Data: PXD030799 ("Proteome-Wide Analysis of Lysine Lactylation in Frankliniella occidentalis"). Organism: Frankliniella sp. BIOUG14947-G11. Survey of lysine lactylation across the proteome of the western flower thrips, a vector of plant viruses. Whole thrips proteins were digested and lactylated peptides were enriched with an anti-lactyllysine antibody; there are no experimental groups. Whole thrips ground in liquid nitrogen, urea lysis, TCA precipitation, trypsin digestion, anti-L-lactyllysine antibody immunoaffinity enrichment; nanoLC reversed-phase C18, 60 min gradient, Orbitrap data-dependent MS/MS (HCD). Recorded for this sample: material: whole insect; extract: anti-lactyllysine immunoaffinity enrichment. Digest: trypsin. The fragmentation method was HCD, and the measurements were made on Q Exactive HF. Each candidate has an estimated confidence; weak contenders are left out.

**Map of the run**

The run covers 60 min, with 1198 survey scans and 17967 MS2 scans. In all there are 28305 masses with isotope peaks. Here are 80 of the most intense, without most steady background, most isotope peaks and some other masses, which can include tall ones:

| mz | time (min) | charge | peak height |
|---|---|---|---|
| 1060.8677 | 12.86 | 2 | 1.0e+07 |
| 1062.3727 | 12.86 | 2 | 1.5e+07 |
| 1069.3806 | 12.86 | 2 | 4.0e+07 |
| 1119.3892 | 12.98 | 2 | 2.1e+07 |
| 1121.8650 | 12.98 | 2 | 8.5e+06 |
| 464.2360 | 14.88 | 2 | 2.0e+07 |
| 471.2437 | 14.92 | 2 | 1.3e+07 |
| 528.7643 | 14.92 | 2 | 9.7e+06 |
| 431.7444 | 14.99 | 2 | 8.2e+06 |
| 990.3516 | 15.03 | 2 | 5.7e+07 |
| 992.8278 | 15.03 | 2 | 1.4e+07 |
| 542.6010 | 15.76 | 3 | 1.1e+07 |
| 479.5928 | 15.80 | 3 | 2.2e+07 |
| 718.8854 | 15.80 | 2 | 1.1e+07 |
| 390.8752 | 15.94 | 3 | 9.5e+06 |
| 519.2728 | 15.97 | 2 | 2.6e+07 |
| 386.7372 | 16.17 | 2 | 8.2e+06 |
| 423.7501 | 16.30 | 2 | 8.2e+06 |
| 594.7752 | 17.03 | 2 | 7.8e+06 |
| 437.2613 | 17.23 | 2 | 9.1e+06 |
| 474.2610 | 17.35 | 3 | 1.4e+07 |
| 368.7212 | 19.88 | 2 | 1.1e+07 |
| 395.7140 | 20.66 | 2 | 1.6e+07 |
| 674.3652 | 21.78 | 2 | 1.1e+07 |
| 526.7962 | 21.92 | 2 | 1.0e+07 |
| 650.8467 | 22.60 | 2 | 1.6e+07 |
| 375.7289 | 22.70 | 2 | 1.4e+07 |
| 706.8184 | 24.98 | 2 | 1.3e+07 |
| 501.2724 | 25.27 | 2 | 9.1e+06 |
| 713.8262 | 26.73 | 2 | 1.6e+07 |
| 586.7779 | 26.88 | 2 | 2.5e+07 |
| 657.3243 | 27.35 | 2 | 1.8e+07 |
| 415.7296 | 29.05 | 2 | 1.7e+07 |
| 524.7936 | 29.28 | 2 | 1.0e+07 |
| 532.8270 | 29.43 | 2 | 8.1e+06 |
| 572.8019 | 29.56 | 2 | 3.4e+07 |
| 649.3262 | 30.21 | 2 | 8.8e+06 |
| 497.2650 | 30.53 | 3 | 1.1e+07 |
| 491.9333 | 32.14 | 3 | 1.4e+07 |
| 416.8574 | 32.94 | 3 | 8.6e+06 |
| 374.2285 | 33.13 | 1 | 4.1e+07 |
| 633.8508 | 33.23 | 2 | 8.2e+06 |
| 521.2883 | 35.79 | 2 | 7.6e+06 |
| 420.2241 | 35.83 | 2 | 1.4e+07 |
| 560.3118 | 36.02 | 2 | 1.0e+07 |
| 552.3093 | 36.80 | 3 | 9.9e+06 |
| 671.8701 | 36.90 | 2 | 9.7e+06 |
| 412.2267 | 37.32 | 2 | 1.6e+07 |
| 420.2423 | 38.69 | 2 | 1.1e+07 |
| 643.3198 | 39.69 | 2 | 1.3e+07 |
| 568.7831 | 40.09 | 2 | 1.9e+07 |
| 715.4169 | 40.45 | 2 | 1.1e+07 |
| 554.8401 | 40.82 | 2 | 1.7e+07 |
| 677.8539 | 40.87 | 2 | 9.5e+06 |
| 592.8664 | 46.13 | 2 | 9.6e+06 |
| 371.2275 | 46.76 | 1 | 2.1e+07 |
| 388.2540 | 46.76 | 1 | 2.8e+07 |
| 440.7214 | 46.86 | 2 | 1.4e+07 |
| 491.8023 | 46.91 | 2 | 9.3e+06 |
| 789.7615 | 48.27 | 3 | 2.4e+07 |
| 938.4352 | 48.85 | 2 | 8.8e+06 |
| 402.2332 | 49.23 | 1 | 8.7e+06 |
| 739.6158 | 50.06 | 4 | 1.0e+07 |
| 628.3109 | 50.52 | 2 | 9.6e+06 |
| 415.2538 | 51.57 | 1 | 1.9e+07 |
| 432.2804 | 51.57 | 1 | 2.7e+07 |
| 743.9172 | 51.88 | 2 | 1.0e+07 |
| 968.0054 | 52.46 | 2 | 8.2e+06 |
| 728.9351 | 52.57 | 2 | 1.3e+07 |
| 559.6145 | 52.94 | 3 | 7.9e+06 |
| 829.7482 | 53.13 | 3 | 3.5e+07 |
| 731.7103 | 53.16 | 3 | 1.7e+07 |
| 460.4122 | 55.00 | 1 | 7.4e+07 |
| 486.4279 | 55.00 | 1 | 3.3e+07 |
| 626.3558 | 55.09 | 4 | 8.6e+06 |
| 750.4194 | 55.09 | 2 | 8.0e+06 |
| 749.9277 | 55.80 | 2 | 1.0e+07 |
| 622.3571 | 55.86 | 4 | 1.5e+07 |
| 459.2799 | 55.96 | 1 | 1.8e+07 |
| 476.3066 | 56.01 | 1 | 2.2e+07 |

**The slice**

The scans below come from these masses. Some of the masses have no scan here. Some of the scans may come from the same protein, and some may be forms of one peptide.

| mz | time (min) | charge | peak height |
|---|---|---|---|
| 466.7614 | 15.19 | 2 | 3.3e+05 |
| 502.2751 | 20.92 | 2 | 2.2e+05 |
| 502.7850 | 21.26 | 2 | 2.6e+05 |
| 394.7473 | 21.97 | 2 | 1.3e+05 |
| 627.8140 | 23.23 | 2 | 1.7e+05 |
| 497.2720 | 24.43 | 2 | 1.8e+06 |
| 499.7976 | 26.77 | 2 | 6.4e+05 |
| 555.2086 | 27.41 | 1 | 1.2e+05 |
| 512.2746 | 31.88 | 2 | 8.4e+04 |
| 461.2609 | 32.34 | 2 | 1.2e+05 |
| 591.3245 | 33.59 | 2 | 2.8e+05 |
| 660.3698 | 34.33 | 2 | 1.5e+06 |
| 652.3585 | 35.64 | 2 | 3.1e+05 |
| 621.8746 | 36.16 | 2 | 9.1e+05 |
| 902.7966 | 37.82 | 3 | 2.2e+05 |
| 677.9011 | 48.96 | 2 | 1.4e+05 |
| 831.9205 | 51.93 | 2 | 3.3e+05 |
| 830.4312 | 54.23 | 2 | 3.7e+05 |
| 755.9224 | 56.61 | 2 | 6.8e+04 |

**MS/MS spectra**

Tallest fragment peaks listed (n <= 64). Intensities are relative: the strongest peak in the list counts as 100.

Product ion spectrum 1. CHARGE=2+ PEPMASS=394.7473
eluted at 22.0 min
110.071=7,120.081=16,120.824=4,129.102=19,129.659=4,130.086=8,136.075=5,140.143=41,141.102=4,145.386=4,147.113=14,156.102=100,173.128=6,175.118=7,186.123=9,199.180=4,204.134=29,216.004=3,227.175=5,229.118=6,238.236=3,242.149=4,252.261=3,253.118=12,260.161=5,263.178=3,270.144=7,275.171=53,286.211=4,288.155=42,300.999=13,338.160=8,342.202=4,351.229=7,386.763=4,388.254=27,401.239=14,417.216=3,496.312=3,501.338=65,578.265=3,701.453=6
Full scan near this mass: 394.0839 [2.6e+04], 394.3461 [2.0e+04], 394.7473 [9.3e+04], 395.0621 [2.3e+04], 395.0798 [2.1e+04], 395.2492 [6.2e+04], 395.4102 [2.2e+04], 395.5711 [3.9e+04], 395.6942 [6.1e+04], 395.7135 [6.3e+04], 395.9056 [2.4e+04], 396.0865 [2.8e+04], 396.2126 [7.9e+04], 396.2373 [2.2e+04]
Top hit: SK(lac)LIAGK (90%)
From: E1 ubiquitin-activating enzyme (LOC113201768, A0A6J1RWY8, Frankliniella occidentalis)
Peak labels: 129.102 y1-H2O, 130.086 y1-NH3, 147.113 y1, 186.123 y2-H2O, 199.180 int(LI-CO), 204.134 y2, 227.175 int(LI), 242.149 int(IAG), 260.161 a2, 270.144 b2-H2O, 275.171 y3, 288.155 b2, 351.229 y6(2+), 388.254 y4, 401.239 b3, 496.312 b4-H2O, 501.338 y5, 701.453 y6

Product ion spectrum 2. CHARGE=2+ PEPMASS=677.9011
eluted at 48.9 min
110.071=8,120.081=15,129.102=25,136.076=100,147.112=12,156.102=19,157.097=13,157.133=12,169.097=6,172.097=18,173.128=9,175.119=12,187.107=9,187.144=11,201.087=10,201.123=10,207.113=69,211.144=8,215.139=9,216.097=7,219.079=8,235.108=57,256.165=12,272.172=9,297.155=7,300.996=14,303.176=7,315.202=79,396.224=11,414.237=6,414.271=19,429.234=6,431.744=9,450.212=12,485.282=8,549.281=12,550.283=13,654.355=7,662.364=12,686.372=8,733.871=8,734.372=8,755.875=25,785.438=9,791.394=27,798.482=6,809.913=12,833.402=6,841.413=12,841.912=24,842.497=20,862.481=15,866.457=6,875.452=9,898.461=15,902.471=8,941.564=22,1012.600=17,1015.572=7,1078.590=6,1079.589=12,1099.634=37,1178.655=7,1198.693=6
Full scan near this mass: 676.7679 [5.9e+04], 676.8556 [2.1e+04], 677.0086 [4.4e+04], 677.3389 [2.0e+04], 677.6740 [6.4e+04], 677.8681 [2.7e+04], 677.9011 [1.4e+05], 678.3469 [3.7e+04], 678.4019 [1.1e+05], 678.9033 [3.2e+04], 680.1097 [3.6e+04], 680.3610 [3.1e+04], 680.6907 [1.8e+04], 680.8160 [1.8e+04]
Top hit: GVVSAVDK(lac)IVPAK (90%)
From: Mitochondrial pyruvate carrier (LOC113213863, A0A6J1T6J2, Frankliniella occidentalis)
Peak labels: 129.102 a2, 147.112 y1, 157.097 b2, 201.123 y2-NH3, 256.165 b3, 315.202 y3, 396.224 b5-H2O, 414.237 b5, 414.271 y4, 429.234 int(DK(lac)I), 842.497 y7, 941.564 y8, 1012.600 y9, 1099.634 y10, 1198.693 y11

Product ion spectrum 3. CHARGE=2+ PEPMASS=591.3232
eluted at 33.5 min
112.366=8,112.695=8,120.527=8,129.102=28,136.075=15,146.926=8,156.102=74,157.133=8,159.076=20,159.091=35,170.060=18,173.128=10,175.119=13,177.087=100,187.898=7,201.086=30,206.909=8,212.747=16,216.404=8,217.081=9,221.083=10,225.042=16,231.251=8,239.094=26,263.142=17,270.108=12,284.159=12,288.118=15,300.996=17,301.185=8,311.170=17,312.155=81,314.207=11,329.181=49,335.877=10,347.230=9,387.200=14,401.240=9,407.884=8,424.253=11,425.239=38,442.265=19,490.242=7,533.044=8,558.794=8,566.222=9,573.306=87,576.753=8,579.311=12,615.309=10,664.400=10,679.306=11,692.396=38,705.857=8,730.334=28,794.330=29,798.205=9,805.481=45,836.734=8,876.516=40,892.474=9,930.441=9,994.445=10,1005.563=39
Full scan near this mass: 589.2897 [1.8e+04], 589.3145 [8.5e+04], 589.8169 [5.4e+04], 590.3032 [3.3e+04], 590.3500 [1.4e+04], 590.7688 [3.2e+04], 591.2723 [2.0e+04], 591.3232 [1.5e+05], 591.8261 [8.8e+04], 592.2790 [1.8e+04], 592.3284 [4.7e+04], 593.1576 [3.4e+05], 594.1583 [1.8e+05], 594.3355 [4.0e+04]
Top hit: KYSK(lac)IIAESA (90%)
From: Oligomycin sensitivity conferral protein (LOC113204603, A0A6J1S3K7, Frankliniella occidentalis)
Peak labels: 136.075 imm. Y, 159.076 y2-H2O, 177.087 y2, 288.118 y3-H2O, 401.240 int(SK(lac)I), 579.311 b4, 664.400 a5, 692.396 b5, 805.481 b6, 876.516 b7, 1005.563 b8

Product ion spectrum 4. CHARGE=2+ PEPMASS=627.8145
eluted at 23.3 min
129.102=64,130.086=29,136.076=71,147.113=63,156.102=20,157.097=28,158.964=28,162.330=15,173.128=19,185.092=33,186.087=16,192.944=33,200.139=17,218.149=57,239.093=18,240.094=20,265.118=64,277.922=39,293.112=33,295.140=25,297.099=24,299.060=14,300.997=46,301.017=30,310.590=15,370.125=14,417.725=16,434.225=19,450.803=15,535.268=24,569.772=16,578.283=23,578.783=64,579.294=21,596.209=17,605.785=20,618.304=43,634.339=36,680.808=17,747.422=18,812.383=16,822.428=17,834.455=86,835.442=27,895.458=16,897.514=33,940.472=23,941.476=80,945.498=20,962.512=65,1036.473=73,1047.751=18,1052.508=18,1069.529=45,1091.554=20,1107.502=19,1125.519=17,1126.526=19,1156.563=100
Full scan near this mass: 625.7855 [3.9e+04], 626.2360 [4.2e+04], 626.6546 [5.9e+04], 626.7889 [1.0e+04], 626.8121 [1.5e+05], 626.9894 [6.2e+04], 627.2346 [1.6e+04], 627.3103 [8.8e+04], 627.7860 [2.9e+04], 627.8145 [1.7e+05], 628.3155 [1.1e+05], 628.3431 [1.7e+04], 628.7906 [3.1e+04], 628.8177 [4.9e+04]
Top hit: YEQSLK(lac)SAEK (85%) or anything else (15%)
From: Mitochondrial pyruvate carrier (LOC113213863, A0A6J1T6J2, Frankliniella occidentalis)
Peak labels: 129.102 y1-H2O, 130.086 y1-NH3, 136.076 imm. Y, 147.113 y1, 265.118 a2, 293.112 b2, 434.225 y4, 634.339 y5, 747.422 y6, 834.455 y7, 962.512 y8, 1091.554 y9

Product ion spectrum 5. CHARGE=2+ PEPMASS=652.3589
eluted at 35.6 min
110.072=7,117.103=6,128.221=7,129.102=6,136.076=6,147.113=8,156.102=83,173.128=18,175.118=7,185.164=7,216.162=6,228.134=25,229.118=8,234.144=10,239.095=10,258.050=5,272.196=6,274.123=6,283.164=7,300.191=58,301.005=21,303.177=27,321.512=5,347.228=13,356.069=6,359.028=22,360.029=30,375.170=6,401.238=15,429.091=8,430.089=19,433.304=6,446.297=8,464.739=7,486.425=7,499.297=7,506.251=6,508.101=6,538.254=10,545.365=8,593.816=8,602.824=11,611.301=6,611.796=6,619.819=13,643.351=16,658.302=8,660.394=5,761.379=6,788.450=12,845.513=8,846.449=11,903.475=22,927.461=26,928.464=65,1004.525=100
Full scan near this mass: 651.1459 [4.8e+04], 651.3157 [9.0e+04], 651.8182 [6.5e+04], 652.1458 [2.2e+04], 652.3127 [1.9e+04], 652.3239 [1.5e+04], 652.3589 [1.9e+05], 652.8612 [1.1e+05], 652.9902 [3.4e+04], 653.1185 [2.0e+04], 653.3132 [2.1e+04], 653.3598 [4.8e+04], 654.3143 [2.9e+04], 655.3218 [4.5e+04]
Top hit: VK(lac)TDGADVVLSK (90%)
From: Complement component 1 Q subcomponent-binding protein, mitochondrial (LOC113217506, A0A6J1TNL5, Frankliniella occidentalis)
Peak labels: 129.102 y1-H2O, 147.113 y1, 234.144 y2, 272.196 a2, 283.164 b2-NH3, 300.191 b2, 347.228 y3, 401.238 b3, 446.297 y4, 545.365 y5, 593.816 y11-H2O(2+), 602.824 y11(2+), 643.351 precursor-H2O(2+), 660.394 y6, 788.450 y8, 903.475 y9, 1004.525 y10

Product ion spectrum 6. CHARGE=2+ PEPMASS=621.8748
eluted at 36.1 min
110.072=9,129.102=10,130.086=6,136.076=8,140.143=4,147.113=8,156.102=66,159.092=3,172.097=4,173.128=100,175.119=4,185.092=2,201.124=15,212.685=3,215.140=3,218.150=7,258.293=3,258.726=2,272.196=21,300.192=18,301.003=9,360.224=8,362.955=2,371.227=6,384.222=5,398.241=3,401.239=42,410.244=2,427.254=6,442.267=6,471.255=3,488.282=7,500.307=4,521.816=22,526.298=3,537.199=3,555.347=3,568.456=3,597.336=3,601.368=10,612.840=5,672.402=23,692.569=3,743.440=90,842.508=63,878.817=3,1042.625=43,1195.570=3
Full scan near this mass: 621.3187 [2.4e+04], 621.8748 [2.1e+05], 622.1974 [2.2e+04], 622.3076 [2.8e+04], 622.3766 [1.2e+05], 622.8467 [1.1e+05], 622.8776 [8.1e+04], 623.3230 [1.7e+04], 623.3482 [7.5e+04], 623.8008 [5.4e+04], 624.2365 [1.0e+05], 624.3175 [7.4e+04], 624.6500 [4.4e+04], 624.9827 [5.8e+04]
Top hit: TVK(lac)VAAIQAAAK (90%)
From: Oligomycin sensitivity conferral protein (LOC113204603, A0A6J1S3K7, Frankliniella occidentalis)
Peak labels: 129.102 y1-H2O, 130.086 y1-NH3, 147.113 y1, 173.128 a2, 201.124 b2, 218.150 y2, 272.196 int(VK(lac)-CO), 300.192 int(VK(lac)), 360.224 y4, 371.227 int(K(lac)VA), 384.222 int(AAIQ), 401.239 b3, 442.267 b8(2+), 471.255 y5-NH3, 488.282 y5, 500.307 b4, 521.816 y10(2+), 601.368 y6, 672.402 y7, 743.440 y8, 842.508 y9, 1042.625 y10

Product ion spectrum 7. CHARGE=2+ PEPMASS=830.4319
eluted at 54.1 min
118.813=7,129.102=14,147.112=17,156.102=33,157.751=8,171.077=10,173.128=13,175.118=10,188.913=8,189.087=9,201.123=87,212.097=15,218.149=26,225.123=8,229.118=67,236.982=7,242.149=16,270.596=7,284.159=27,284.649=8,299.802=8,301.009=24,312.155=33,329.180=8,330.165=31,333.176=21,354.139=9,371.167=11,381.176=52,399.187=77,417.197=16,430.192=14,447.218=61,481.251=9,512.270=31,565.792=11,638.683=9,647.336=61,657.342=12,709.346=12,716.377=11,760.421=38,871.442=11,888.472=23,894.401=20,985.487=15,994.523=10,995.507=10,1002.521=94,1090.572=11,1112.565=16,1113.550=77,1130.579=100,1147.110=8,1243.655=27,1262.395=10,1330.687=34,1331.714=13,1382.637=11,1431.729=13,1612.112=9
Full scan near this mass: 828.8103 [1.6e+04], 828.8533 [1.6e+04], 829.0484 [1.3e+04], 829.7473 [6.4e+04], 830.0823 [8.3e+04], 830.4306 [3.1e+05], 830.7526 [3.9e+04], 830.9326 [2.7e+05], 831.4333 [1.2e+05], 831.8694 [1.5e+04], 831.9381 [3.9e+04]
Top hit: DLTSIQNQLK(lac)NDAK (90%)
From: Oligomycin sensitivity conferral protein (LOC113204603, A0A6J1S3K7, Frankliniella occidentalis)
Peak labels: 129.102 y1-H2O, 147.112 y1, 171.077 int(TS-H2O), 189.087 int(TS), 201.123 a2, 218.149 y2, 229.118 b2, 242.149 int(IQ), 312.155 b3-H2O, 329.180 int(SIQ), 330.165 b3, 333.176 y3, 371.167 int(QNQ), 399.187 b4-H2O, 417.197 b4, 430.192 y4-NH3, 447.218 y4, 512.270 b5-H2O, 565.792 y9(2+), 647.336 y5, 657.342 y11-NH3(2+), 716.377 y12(2+), 760.421 y6, 871.442 y7-NH3, 888.472 y7, 985.487 y8-NH3, 995.507 b9-H2O, 1002.521 y8, 1112.565 y9-H2O, 1113.550 y9-NH3, 1130.579 y9, 1243.655 y10, 1330.687 y11, 1431.729 y12

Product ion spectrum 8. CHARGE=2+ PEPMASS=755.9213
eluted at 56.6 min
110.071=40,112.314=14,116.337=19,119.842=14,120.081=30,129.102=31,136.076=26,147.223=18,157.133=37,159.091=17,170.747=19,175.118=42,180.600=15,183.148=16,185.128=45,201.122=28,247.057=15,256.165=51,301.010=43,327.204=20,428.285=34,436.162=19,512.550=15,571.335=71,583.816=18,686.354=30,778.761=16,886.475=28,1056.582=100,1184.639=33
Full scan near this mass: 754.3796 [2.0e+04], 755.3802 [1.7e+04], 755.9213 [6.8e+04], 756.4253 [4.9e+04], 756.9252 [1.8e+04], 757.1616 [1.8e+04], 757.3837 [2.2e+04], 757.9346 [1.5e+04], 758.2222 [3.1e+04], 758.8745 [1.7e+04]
Top hit: ALAAQGLK(lac)DPWLR (45%) or ALAAQGLK(lac)DPWIR (45%)
From: NADH dehydrogenase [ubiquinone] 1 beta subcomplex subunit 3 (LOC113218042, A0A6J1TKW1, Frankliniella occidentalis)
Peak labels for the leading candidate: 157.133 a2, 159.091 imm. W, 175.118 y1, 185.128 b2, 256.165 b3, 327.204 b4, 571.335 y4, 583.816 y9-H2O(2+), 686.354 y5, 886.475 y6, 1056.582 y8, 1184.639 y9

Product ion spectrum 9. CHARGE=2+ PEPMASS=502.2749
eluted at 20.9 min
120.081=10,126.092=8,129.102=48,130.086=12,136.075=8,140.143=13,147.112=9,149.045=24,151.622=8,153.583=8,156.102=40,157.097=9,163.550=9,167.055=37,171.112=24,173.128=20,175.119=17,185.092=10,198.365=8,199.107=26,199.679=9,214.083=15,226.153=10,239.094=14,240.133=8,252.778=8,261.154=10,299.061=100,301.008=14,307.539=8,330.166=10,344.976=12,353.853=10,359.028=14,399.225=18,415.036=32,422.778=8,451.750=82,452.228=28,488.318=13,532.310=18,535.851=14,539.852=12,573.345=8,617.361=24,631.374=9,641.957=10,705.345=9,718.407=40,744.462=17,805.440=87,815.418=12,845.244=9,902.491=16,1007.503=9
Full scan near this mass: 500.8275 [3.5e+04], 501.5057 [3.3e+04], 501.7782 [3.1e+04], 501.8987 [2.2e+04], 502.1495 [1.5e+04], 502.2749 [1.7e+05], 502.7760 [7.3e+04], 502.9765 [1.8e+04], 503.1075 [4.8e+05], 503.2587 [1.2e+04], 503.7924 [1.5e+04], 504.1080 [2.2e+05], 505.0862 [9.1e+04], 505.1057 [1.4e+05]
Top hit: TPSTEK(lac)LR (90%)
From: Fatty acid synthase (LOC113217410, A0A9C6XB73, Frankliniella occidentalis)
Peak labels: 171.112 a2, 175.119 y1, 199.107 b2, 451.750 y7(2+), 488.318 y3, 617.361 y4, 718.407 y5, 805.440 y6, 902.491 y7

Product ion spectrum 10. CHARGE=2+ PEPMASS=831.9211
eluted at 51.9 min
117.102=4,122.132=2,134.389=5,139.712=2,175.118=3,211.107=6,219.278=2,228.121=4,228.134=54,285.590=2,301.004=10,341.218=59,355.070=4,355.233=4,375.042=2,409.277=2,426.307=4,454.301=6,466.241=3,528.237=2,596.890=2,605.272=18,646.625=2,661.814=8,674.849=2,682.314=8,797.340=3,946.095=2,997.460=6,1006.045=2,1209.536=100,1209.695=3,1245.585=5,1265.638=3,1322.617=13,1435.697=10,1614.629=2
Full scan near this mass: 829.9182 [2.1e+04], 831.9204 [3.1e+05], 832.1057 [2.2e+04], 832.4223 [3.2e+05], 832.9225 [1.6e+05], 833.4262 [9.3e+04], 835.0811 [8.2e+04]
Top hit: VQLLPDK(lac)DSESGFR (90%)
From: Acetyltransferase component of pyruvate dehydrogenase complex (LOC113217259, A0A6J1TQ57, Frankliniella occidentalis)
Peak labels: 175.118 y1, 211.107 b2-NH3, 228.134 b2, 341.218 b3, 355.233 int(QLL), 426.307 a4, 454.301 b4, 466.241 y4, 605.272 y10(2+), 661.814 y11(2+), 682.314 y6, 797.340 y7, 997.460 y8, 1209.536 y10, 1322.617 y11, 1435.697 y12

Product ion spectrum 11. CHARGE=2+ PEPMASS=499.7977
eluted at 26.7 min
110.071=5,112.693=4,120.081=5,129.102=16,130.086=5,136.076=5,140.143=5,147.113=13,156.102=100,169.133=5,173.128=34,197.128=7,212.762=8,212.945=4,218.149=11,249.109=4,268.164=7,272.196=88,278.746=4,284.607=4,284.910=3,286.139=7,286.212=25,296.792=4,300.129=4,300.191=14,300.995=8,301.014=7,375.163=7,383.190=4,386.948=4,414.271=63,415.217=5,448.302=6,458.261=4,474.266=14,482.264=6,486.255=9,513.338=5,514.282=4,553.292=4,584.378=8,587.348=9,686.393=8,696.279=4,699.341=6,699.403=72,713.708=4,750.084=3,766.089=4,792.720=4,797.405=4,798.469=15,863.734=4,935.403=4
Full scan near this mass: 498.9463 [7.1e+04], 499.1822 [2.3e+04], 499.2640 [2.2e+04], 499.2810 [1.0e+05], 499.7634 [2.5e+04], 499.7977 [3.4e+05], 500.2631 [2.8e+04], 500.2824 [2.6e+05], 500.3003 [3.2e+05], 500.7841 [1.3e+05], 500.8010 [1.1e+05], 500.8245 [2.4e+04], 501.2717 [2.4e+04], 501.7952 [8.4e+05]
Top hit: K(lac)VDAVPVAK (90%)
From: Isocitrate dehydrogenase [NAD] subunit gamma, mitochondrial isoform X1 (LOC113214657, A0A6J1TAN5, Frankliniella occidentalis)
Peak labels: 129.102 y1-H2O, 130.086 y1-NH3, 147.113 y1, 169.133 int(VP-CO), 173.128 a1, 197.128 int(VP), 218.149 y2, 268.164 int(AVP), 272.196 a2, 286.139 int(VDA), 300.191 b2, 383.190 int(DAVP), 414.271 y4, 415.217 b3, 458.261 a4, 486.255 b4, 513.338 y5, 584.378 y6, 699.403 y7, 798.469 y8

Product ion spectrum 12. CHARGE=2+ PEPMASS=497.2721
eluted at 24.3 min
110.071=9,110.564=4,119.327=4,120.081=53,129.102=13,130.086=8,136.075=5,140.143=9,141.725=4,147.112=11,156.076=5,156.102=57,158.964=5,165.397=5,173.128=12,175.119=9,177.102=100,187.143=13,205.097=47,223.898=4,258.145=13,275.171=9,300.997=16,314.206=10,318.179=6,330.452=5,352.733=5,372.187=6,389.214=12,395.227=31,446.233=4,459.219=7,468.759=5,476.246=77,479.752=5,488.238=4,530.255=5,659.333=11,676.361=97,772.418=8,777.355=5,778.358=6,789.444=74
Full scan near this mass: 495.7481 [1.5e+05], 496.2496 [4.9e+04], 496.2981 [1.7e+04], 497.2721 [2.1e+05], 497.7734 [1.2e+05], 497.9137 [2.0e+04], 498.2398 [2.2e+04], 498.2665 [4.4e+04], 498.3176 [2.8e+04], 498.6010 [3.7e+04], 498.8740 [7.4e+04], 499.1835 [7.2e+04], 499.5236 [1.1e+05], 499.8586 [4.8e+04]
Top hit: GFLK(lac)SNQK (90%)
From: Oligomycin sensitivity conferral protein (LOC113204603, A0A6J1S3K7, Frankliniella occidentalis)
Peak labels: 120.081 imm. F, 129.102 y1-H2O, 130.086 y1-NH3, 147.112 y1, 177.102 a2, 205.097 b2, 258.145 y2-NH3, 275.171 y2, 314.206 int(LK(lac)), 318.179 b3, 372.187 y3-NH3, 389.214 y3, 395.227 y6(2+), 459.219 y4-NH3, 468.759 y7(2+), 476.246 y4, 530.255 int(K(lac)SNQ), 659.333 y5-NH3, 676.361 y5, 772.418 y6-NH3, 789.444 y6

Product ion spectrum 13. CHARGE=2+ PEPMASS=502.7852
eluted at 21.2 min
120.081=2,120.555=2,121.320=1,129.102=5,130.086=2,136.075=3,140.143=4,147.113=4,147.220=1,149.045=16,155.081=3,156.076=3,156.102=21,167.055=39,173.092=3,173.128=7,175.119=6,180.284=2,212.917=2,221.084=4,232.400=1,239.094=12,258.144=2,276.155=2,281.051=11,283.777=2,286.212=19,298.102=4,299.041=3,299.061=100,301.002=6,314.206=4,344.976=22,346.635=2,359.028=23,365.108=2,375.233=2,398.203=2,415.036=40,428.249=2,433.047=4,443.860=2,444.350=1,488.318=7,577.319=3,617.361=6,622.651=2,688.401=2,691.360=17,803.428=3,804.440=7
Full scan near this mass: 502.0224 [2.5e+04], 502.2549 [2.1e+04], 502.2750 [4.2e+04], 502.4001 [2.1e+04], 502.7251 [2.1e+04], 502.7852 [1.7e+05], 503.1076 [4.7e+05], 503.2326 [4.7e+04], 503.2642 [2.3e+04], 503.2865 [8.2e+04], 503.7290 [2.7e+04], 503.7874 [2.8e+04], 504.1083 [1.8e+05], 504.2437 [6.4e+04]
Top hit: K(lac)LNSTLEK (75%) or anything else (25%)
From: Acetyltransferase component of pyruvate dehydrogenase complex (LOC113217259, A0A6J1TQ57, Frankliniella occidentalis), if the peptide is right
Peak labels: 129.102 y1-H2O, 130.086 y1-NH3, 147.113 y1, 173.128 a1, 258.144 b4(2+), 276.155 y2, 286.212 a2, 314.206 b2, 428.249 b3, 577.319 y5, 691.360 y6, 804.440 y7

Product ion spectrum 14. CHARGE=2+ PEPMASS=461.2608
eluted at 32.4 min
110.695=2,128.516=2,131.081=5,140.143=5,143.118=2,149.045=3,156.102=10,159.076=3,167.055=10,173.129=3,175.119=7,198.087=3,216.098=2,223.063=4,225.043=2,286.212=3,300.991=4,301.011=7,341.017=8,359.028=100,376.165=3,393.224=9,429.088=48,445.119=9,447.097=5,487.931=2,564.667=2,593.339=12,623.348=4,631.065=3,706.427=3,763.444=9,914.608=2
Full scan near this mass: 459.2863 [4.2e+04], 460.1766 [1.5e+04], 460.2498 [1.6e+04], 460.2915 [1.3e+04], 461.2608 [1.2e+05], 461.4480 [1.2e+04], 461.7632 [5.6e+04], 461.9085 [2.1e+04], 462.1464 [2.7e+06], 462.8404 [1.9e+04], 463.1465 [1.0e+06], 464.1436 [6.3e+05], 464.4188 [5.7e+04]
Top hit: ASGLK(lac)AFR (90%)
From: Ubiquitin-conjugating enzyme E2-18 kDa (LOC113209777, A0A6J1SVA2, Frankliniella occidentalis)
Peak labels: 131.081 a2, 159.076 b2, 175.119 y1, 198.087 b3-H2O, 216.098 b3, 393.224 y3, 593.339 y4, 706.427 y5, 763.444 y6

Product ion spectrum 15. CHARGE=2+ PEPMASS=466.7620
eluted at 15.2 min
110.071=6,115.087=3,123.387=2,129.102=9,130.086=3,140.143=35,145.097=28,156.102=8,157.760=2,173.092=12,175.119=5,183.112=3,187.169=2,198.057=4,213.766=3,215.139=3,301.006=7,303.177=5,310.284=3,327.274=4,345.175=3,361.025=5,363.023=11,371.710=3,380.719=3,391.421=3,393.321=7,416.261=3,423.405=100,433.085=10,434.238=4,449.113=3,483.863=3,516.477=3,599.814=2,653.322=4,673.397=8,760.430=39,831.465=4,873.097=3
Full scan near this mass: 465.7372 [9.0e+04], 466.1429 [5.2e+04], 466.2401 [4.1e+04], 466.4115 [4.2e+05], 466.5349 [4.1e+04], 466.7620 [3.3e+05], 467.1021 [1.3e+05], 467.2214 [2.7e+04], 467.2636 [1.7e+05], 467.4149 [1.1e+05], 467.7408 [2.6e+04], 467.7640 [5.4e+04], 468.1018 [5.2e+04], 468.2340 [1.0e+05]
Top hit: TASGK(lac)LQR (85%) or anything else (15%)
From: Uncharacterized protein LOC113216481 (LOC113216481, A0A9C6XCE6, Frankliniella occidentalis)
Peak labels: 145.097 a2, 173.092 b2, 175.119 y1, 303.177 y2, 345.175 int(SGK(lac)), 371.710 y6-H2O(2+), 380.719 y6(2+), 416.261 y3, 673.397 y5, 760.430 y6, 831.465 y7

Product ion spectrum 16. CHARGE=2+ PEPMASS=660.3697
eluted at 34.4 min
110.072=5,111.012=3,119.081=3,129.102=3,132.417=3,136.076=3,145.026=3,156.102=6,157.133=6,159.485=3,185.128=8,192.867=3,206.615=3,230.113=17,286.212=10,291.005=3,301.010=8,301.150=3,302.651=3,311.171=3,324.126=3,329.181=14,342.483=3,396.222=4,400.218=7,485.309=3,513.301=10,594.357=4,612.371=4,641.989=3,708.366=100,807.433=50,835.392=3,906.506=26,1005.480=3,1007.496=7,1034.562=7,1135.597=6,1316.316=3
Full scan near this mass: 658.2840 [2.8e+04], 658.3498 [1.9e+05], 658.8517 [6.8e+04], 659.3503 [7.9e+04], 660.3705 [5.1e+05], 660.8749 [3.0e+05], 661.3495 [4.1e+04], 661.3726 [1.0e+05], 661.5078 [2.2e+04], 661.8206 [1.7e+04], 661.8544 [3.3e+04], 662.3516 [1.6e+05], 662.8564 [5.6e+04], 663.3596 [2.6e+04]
Top hit: ALGATVVEK(hib)MSK (30%) or anything else (70%)
From: Microcephalin (KUF71_010556, A0AAE1HH96, Frankliniella fusca), if the peptide is right
Peak labels: 129.102 y1-H2O, 157.133 a2, 185.128 b2, 230.113 int(GAT), 329.181 int(GATV), 396.222 b5-H2O, 485.309 a6, 513.301 b6, 594.357 b7-H2O, 612.371 b7, 708.366 y5, 807.433 y6, 906.506 y7, 1135.597 y10

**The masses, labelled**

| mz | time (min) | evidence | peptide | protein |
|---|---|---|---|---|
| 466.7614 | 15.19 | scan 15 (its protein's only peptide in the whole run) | TASGK(lac)LQR | Uncharacterized protein LOC113216481 (A0A9C6XCE6) (rests on one peptide) |
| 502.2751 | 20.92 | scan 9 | TPSTEK(lac)LR | Fatty acid synthase (A0A9C6XB73) |
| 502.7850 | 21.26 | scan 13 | K(lac)LNSTLEK (uncertain) | Acetyltransferase component of pyruvate dehydrogenase complex (A0A6J1TQ57), if the peptide is right |
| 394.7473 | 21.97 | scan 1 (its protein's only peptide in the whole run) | SK(lac)LIAGK | E1 ubiquitin-activating enzyme (A0A6J1RWY8) (rests on one peptide) |
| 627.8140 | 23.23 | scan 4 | YEQSLK(lac)SAEK | Mitochondrial pyruvate carrier (A0A6J1T6J2) |
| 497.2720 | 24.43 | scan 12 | GFLK(lac)SNQK | Oligomycin sensitivity conferral protein (A0A6J1S3K7) |
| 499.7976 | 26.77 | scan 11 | K(lac)VDAVPVAK | Isocitrate dehydrogenase [NAD] subunit gamma, mitochondrial isoform X1 (A0A6J1TAN5) |
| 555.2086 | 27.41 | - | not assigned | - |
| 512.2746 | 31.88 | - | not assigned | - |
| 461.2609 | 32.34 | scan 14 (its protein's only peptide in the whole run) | ASGLK(lac)AFR | Ubiquitin-conjugating enzyme E2-18 kDa (A0A6J1SVA2) (rests on one peptide) |
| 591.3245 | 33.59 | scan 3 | KYSK(lac)IIAESA | Oligomycin sensitivity conferral protein (A0A6J1S3K7) |
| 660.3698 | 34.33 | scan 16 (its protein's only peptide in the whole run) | ALGATVVEK(hib)MSK (only a guess) | Microcephalin (A0AAE1HH96), if the peptide is right (rests on one peptide) |
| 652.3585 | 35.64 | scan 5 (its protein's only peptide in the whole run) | VK(lac)TDGADVVLSK | Complement component 1 Q subcomponent-binding protein, mitochondrial (A0A6J1TNL5) (rests on one peptide) |
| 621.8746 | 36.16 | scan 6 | TVK(lac)VAAIQAAAK | Oligomycin sensitivity conferral protein (A0A6J1S3K7) |
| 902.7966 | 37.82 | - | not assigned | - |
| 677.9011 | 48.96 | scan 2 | GVVSAVDK(lac)IVPAK | Mitochondrial pyruvate carrier (A0A6J1T6J2) |
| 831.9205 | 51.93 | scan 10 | VQLLPDK(lac)DSESGFR | Acetyltransferase component of pyruvate dehydrogenase complex (A0A6J1TQ57) |
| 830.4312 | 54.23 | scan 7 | DLTSIQNQLK(lac)NDAK | Oligomycin sensitivity conferral protein (A0A6J1S3K7) |
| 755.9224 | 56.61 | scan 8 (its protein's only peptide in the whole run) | ALAAQGLK(lac)DPWLR (I or L uncertain) | NADH dehydrogenase [ubiquinone] 1 beta subcomplex subunit 3 (A0A6J1TKW1) (rests on one peptide) |

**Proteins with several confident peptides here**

- Scans 2 and 4: 2 peptides of Mitochondrial pyruvate carrier (LOC113213863, A0A6J1T6J2, Frankliniella occidentalis). These scans cover residues 7-19 and 109-118 of its 129 residues.
- Scans 3, 6, 7 and 12: 4 peptides of Oligomycin sensitivity conferral protein (LOC113204603, A0A6J1S3K7, Frankliniella occidentalis). These scans cover residues 56-69, 82-93, 159-166 and 200-209 of its 209 residues.